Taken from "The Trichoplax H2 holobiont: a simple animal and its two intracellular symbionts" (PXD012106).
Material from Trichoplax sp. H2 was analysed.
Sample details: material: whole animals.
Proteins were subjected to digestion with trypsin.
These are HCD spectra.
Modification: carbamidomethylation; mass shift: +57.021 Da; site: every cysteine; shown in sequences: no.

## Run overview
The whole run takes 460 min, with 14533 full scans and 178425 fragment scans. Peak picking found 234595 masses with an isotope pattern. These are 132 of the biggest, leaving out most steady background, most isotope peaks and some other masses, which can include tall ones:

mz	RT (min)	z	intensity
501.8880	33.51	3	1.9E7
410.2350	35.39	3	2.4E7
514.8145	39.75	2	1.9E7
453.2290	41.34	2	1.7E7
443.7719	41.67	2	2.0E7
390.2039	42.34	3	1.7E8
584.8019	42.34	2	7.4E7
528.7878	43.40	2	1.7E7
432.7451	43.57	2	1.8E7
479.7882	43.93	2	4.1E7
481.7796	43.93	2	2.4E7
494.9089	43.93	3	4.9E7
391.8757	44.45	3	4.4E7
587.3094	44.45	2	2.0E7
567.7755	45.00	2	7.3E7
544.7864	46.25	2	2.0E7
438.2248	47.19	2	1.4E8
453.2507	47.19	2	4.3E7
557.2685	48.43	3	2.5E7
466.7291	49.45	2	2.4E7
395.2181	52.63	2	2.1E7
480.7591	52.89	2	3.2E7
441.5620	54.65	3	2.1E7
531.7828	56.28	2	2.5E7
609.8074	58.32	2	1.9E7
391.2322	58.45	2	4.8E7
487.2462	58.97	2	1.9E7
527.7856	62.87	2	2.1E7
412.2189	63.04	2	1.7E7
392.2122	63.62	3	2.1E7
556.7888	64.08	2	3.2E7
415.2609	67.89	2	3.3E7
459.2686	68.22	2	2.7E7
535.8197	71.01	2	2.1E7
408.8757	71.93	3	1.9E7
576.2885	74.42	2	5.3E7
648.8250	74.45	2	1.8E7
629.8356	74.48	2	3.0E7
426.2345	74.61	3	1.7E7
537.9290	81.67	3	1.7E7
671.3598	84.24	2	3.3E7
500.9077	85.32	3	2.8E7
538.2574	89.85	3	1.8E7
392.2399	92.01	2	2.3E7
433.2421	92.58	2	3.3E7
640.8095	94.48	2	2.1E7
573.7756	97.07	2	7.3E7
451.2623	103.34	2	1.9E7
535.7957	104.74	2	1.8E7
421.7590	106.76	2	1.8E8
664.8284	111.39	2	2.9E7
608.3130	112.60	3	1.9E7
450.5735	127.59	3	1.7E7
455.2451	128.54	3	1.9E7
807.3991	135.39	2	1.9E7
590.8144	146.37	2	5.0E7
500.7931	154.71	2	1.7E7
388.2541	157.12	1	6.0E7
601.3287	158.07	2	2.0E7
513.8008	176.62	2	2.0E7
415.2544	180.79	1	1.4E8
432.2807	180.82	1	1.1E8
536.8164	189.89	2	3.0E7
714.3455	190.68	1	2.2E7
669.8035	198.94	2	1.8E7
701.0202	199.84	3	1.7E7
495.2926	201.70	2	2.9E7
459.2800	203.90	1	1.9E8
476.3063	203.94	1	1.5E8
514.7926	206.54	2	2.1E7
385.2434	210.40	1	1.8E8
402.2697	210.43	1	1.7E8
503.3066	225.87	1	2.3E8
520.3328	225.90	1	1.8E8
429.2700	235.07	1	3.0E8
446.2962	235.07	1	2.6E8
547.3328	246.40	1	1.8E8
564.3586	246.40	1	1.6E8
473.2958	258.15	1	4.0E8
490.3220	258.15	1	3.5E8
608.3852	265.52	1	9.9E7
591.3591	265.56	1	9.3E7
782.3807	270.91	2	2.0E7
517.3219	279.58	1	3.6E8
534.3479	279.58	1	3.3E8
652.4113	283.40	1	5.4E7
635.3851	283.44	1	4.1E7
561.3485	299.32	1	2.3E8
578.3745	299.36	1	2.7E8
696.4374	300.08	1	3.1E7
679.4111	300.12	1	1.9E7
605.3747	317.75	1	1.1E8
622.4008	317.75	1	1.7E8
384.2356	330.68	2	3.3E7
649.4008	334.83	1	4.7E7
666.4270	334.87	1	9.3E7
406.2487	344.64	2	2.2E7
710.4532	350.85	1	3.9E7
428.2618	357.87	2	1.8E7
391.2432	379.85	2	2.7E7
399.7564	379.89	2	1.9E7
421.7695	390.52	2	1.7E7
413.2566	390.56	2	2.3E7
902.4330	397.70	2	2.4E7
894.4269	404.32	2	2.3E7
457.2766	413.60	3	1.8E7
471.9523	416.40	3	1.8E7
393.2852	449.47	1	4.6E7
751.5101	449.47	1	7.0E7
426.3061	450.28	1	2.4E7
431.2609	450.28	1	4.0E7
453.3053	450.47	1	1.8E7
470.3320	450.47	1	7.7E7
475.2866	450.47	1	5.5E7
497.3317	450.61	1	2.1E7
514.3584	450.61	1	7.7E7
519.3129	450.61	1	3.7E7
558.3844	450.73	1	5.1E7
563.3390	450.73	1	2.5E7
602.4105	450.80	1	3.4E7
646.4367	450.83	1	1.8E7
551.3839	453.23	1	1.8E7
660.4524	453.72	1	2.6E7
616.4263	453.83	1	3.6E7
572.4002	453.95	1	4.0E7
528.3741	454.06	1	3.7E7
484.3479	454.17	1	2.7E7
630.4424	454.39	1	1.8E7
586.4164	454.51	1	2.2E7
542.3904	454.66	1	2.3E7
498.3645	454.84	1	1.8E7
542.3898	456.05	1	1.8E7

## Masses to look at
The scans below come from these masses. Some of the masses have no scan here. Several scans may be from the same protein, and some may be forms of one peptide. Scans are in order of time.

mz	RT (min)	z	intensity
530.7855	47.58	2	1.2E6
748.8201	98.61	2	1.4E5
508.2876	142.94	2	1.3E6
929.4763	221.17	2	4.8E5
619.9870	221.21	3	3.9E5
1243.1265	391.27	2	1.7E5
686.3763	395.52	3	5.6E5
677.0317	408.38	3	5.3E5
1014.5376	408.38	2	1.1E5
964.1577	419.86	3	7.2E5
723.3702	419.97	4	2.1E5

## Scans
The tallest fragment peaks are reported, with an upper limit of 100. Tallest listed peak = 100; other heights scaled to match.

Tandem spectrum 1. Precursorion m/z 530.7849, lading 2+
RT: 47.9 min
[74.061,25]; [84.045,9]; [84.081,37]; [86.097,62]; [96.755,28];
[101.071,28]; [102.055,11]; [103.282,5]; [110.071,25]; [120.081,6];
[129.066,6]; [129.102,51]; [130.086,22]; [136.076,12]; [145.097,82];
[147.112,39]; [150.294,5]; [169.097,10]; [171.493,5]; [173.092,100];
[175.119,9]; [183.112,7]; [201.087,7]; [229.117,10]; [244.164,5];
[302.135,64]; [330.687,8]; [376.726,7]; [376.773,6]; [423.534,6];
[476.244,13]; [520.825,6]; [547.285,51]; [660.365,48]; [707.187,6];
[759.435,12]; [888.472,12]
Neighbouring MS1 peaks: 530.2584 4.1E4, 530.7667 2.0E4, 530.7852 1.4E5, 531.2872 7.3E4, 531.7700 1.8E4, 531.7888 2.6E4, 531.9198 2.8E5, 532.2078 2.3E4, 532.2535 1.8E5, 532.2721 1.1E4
Ions assigned: {"147.11": "y1", "476.24": "y4", "547.29": "y5", "660.37": "y6", "330.69": "y6++", "759.44": "y7", "888.47": "y8", "173.09": "b2", "302.14": "b3", "129.10": "y1-H2O", "130.09": "y1-NH3", "74.06": "a1", "145.10": "a2", "201.09": "AE internal", "229.12": "EV internal", "84.05": "imm E-H2O", "84.08": "imm K-NH3", "86.10": "imm L/I", "101.07": "imm Q", "102.06": "imm E"}
Call: TAEVIANQSK [almost certain]

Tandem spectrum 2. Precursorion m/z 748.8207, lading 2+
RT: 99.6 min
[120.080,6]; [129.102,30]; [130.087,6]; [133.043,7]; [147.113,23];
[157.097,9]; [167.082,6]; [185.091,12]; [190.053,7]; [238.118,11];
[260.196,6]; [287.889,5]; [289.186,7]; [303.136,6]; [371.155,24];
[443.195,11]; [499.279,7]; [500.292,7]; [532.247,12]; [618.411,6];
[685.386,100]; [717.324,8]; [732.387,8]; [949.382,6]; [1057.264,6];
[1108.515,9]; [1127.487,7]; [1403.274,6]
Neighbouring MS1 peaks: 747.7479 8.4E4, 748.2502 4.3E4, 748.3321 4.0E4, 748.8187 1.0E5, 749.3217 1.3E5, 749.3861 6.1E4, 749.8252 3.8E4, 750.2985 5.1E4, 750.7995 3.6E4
Ions assigned: -
Call: no reliable match

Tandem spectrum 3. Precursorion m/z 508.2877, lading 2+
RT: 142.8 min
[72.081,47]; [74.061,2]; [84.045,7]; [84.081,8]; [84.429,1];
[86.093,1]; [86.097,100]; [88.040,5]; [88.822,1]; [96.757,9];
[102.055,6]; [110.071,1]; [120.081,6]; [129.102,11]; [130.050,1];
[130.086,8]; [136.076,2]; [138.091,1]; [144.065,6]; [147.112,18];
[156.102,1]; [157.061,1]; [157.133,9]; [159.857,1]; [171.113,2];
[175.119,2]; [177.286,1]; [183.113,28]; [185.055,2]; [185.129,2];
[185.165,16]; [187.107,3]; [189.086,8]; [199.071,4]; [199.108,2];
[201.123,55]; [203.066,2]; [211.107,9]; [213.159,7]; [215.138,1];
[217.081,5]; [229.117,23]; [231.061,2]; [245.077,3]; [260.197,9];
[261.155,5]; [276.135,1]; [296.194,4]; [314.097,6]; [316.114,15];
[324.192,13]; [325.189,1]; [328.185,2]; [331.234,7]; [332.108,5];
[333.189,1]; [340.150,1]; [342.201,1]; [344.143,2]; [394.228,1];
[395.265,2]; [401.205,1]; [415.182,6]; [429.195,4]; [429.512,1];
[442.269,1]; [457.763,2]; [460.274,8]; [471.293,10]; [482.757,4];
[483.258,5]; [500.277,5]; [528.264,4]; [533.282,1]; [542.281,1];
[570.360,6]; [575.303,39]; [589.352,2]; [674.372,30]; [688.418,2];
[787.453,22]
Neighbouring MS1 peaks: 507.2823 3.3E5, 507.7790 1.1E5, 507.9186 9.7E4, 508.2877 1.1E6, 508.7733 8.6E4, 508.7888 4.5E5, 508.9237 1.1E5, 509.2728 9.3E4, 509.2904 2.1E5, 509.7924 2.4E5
Ions assigned: {"147.11": "y1", "260.20": "y2", "331.23": "y3", "460.27": "y4", "575.30": "y5", "674.37": "y6", "787.45": "y7", "394.23": "y7++", "229.12": "b2", "342.20": "b3", "129.10": "y1-H2O", "130.09": "y1-NH3", "442.27": "y4-H2O", "211.11": "b2-H2O", "324.19": "b3-H2O", "102.06": "a1", "201.12": "a2", "157.13": "AI-CO internal", "185.13": "AI internal", "185.17": "VL-CO internal", "213.16": "VL internal", "217.08": "DE-CO internal", "245.08": "DE internal", "316.11": "DEA internal", "328.19": "LVD internal", "344.14": "VDE internal", "415.18": "VDEA internal", "429.20": "DEAI internal", "72.08": "imm V", "84.05": "imm E-H2O", "84.08": "imm K-NH3", "86.10": "imm L/I", "88.04": "imm D"}
Call: EVLVDEAIK [almost certain]

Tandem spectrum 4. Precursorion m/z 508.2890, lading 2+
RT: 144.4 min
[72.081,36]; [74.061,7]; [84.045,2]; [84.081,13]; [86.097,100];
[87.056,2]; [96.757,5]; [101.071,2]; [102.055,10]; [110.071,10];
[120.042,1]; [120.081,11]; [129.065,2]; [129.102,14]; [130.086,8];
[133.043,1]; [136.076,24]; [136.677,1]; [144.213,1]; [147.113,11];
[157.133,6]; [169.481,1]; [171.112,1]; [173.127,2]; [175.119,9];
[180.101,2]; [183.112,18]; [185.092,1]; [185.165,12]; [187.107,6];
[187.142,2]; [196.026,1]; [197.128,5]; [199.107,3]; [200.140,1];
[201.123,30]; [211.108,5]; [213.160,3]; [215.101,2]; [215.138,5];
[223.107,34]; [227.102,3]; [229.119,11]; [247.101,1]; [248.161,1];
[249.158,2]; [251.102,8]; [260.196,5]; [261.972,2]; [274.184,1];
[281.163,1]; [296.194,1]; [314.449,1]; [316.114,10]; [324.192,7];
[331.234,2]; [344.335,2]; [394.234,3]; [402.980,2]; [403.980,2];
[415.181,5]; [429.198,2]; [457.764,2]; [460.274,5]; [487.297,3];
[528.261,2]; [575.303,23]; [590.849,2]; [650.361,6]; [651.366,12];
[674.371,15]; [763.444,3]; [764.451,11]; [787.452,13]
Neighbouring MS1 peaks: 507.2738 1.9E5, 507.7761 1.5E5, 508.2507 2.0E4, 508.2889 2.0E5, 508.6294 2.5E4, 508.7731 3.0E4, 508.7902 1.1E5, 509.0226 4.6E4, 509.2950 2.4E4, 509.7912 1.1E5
The same precursor as scan 3, but 2 min later. Shared peaks include scan 3's y1, y2, y3, y4, y5, y6, y7 and y7++.
Ions assigned: {"147.11": "y1", "260.20": "y2", "331.23": "y3", "460.27": "y4", "575.30": "y5", "674.37": "y6", "787.45": "y7", "394.23": "y7++", "229.12": "b2", "129.10": "y1-H2O", "130.09": "y1-NH3", "211.11": "b2-H2O", "324.19": "b3-H2O", "102.06": "a1", "201.12": "a2", "185.17": "VL-CO internal", "187.11": "VD-CO internal", "213.16": "VL internal", "215.10": "VD internal", "316.11": "DEA internal", "415.18": "VDEA internal", "429.20": "DEAI internal", "72.08": "imm V", "84.05": "imm E-H2O", "84.08": "imm K-NH3", "86.10": "imm L/I"}
Call: EVLVDEAIK [almost certain]

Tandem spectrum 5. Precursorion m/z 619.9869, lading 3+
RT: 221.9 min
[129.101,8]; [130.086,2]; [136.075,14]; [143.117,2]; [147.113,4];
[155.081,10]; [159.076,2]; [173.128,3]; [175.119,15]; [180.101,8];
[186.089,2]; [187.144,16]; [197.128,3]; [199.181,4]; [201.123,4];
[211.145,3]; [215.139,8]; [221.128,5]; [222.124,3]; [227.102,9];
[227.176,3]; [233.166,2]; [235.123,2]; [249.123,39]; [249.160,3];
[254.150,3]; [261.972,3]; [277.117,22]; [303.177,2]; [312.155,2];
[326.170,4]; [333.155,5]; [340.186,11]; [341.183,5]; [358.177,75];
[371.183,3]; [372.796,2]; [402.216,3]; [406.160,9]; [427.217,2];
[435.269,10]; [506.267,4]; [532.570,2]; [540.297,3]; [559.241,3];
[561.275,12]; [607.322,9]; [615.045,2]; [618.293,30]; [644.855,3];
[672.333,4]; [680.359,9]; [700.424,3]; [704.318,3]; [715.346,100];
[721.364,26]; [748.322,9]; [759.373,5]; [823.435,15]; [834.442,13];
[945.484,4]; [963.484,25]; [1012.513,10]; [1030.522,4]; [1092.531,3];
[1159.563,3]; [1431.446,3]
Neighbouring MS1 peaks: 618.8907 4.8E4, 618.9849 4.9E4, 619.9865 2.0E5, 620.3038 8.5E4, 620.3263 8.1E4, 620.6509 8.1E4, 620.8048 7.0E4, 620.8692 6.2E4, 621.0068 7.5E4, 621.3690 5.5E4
Ions assigned: {"175.12": "y1", "303.18": "y2", "561.28": "y6", "618.29": "y7", "715.35": "y8", "358.18": "y8++", "333.16": "b3", "672.33": "b6", "759.37": "b7", "1030.52": "b10", "1012.51": "b10-H2O", "155.08": "PG internal", "159.08": "GT internal", "173.13": "IS-CO internal", "187.14": "TI-CO internal", "197.13": "TI-H2O internal", "201.12": "IS internal", "211.15": "IP internal", "215.14": "TI internal", "227.10": "PE internal", "340.19": "PEI internal", "427.22": "PEIS internal"}
Call: FGQPEISIGTIPGGGGSQR [almost certain]

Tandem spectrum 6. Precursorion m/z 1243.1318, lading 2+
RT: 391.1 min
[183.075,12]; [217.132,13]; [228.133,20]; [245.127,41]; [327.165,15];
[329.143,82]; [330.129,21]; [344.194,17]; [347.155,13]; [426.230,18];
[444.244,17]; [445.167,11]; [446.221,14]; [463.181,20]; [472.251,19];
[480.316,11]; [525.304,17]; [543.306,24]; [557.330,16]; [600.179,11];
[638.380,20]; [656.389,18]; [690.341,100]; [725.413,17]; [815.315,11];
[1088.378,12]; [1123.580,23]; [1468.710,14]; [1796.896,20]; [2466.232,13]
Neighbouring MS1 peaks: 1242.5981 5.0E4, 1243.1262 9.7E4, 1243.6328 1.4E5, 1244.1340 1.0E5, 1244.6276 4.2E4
Ions assigned: {"347.16": "y3", "446.22": "y4", "690.34": "y6", "444.24": "b5", "543.31": "b6", "656.39": "b7", "329.14": "y3-H2O", "330.13": "y3-NH3", "327.17": "b4-H2O", "426.23": "b5-H2O", "525.30": "b6-H2O", "638.38": "b7-H2O", "725.41": "b8-H2O", "217.13": "PF-CO internal", "228.13": "VQ internal", "245.13": "PF internal", "344.19": "PFV internal", "472.25": "PFVQ internal"}
Call: GTSVVVISPNDGIEEIANPFVQAE [highly likely]

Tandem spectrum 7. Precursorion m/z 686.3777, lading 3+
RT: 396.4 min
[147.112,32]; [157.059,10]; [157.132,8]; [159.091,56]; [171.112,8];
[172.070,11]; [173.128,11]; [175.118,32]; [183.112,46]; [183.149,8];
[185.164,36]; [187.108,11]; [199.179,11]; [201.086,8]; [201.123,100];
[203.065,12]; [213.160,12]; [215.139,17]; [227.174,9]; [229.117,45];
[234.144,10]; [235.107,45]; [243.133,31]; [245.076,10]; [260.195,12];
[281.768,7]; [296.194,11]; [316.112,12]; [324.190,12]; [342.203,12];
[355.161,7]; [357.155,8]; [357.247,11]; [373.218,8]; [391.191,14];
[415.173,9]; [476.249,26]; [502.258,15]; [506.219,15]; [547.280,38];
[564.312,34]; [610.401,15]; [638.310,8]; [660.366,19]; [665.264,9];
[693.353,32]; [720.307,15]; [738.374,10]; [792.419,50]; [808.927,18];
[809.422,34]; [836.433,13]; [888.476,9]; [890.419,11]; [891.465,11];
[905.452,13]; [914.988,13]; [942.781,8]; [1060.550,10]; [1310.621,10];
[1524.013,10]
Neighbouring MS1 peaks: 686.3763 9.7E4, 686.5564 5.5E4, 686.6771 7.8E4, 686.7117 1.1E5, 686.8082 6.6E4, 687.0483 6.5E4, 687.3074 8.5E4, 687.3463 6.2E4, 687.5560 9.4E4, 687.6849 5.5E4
Relative to scan 1, this peptide measures about 996.56 Da heavier. The peaks in common include that scan's y1, y4, y5, y6 and y8.
Ions assigned: {"147.11": "y1", "234.14": "y2", "476.25": "y4", "547.28": "y5", "660.37": "y6", "888.48": "y8", "1060.55": "y10", "808.93": "y15++", "914.99": "y17++", "229.12": "b2", "342.20": "b3", "324.19": "b3-H2O", "738.37": "b7-H2O", "201.12": "a2", "316.11": "DEA internal", "809.42": "y15++ isotope"}
Call: EVLVDEAIKTAEVIANQSK [almost certain]

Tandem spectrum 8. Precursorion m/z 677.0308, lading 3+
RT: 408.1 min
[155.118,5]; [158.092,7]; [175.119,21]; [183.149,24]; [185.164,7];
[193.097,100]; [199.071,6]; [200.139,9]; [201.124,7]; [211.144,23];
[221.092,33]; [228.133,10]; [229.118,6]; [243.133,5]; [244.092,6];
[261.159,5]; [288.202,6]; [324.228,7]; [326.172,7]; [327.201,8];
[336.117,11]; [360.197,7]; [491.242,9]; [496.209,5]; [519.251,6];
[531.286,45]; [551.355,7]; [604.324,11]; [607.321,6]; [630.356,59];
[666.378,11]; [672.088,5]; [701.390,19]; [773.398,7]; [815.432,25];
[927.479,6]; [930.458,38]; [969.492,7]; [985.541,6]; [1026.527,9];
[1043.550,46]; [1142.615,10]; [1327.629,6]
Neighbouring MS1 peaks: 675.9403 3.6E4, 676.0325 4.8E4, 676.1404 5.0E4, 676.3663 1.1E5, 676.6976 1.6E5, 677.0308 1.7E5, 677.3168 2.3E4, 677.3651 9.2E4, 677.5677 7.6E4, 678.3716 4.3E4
Ions assigned: {"175.12": "y1", "288.20": "y2", "531.29": "y4", "630.36": "y5", "701.39": "y6", "815.43": "y7", "930.46": "y8", "1043.55": "y9", "1142.62": "y10", "221.09": "b2", "336.12": "b3", "985.54": "b9", "158.09": "y1-NH3", "1026.53": "y9-NH3", "193.10": "a2", "183.15": "PL-CO internal", "200.14": "LN-CO internal", "201.12": "LD-CO internal", "211.14": "PL internal", "228.13": "LN internal", "229.12": "LD internal", "244.09": "EN internal", "324.23": "PLL internal", "326.17": "DPL internal", "327.20": "NLV internal", "551.36": "PLLNL internal"}
Call: GYDPLLNLVLDNAVENLR via the M+1 peak [almost certain]

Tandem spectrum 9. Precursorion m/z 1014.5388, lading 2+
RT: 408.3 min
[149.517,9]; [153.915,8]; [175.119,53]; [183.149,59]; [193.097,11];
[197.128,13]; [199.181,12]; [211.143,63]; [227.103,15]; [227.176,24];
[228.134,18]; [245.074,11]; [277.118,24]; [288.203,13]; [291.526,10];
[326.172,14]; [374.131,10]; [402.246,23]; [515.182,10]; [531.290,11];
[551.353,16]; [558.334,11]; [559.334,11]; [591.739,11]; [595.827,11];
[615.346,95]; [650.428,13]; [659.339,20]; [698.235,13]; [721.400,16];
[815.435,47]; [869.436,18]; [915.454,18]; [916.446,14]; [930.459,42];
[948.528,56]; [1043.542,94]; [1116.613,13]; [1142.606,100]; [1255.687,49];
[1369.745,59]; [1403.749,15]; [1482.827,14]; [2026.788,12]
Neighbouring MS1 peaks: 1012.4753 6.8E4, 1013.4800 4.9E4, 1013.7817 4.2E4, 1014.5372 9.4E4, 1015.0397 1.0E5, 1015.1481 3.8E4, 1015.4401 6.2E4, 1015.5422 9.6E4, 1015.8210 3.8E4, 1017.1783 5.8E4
Ions assigned: {"175.12": "y1", "288.20": "y2", "402.25": "y3", "531.29": "y4", "815.44": "y7", "930.46": "y8", "1043.54": "y9", "1142.61": "y10", "1255.69": "y11", "1369.75": "y12", "1482.83": "y13", "659.34": "b6", "869.44": "b8-NH3", "193.10": "a2", "183.15": "PL-CO internal", "199.18": "LL-CO internal", "211.14": "PL internal", "227.18": "LL internal", "228.13": "LN internal", "326.17": "DPL internal", "551.35": "PLLNL internal"}
Call: GYDPLLNLVLDNAVENLR [almost certain]

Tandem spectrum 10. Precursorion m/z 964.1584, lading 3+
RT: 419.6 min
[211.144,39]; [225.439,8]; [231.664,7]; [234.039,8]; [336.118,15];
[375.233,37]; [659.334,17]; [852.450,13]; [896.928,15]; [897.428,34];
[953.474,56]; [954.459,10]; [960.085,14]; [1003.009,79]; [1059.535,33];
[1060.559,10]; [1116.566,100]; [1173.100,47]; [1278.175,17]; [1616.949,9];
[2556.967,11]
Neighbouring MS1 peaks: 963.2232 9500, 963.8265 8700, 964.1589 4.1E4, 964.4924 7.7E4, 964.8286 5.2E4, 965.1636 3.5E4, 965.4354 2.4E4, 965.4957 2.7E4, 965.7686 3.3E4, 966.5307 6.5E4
Ions assigned: {"375.23": "y3", "896.93": "y15++", "953.47": "y16++", "1003.01": "y17++", "1059.54": "y18++", "1116.57": "y19++", "1173.10": "y20++", "1278.18": "y22++", "852.45": "y22+++", "336.12": "b3", "659.33": "b6", "211.14": "PL internal"}
Call: GYDPLLNLVLDNAVENLRDFEDLSR [highly likely]

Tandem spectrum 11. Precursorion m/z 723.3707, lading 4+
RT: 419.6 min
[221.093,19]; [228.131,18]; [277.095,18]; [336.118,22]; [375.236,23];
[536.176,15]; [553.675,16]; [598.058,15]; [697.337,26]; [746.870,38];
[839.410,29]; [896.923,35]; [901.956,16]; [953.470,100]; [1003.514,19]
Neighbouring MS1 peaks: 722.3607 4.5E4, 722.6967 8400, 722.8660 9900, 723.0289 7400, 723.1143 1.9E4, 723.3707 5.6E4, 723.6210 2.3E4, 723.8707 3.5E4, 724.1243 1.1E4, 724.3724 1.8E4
Same neutral mass as scan 10, in a different charge state and at about the same time. The peaks in common include that scan's b3, y3, y15++ and y16++.
Ions assigned: {"375.24": "y3", "697.34": "y11++", "746.87": "y12++", "839.41": "y14++", "896.92": "y15++", "953.47": "y16++", "221.09": "b2", "336.12": "b3"}
Call: GYDPLLNLVLDNAVENLRDFEDLSR [highly likely]

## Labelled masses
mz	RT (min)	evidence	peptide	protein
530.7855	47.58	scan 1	TAEVIANQSK	Probable enoyl-CoA hydratase, mitochondrial (B3RM37)
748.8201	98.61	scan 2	no label	-
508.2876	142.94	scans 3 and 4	EVLVDEAIK	Probable enoyl-CoA hydratase, mitochondrial (B3RM37)
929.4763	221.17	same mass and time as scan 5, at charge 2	FGQPEISIGTIPGGGGSQR	Probable enoyl-CoA hydratase, mitochondrial (B3RM37)
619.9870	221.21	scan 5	FGQPEISIGTIPGGGGSQR	Probable enoyl-CoA hydratase, mitochondrial (B3RM37)
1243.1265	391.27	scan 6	GTSVVVISPNDGIEEIANPFVQAE	Sm domain-containing protein (B3RU44)
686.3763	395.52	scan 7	EVLVDEAIKTAEVIANQSK	Probable enoyl-CoA hydratase, mitochondrial (B3RM37)
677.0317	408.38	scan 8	GYDPLLNLVLDNAVENLR via the M+1 peak	Sm domain-containing protein (B3RU44)
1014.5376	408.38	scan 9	GYDPLLNLVLDNAVENLR	Sm domain-containing protein (B3RU44)
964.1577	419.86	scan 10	GYDPLLNLVLDNAVENLRDFEDLSR	Sm domain-containing protein (B3RU44)
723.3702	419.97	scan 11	GYDPLLNLVLDNAVENLRDFEDLSR	Sm domain-containing protein (B3RU44)

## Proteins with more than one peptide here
- Scans 1, 3, 4, 5 and 7: 4 peptides of Probable enoyl-CoA hydratase, mitochondrial (TRIADDRAFT_52223, B3RM37, Trichoplax adhaerens). These scans cover residues 174-192 and 230-248 of its 304 residues.
- Scans 6, 8, 9, 10 and 11: 3 peptides of Sm domain-containing protein (TRIADDRAFT_55150, B3RU44, Trichoplax adhaerens). These scans cover residues 40-64 and 79-102 of its 102 residues.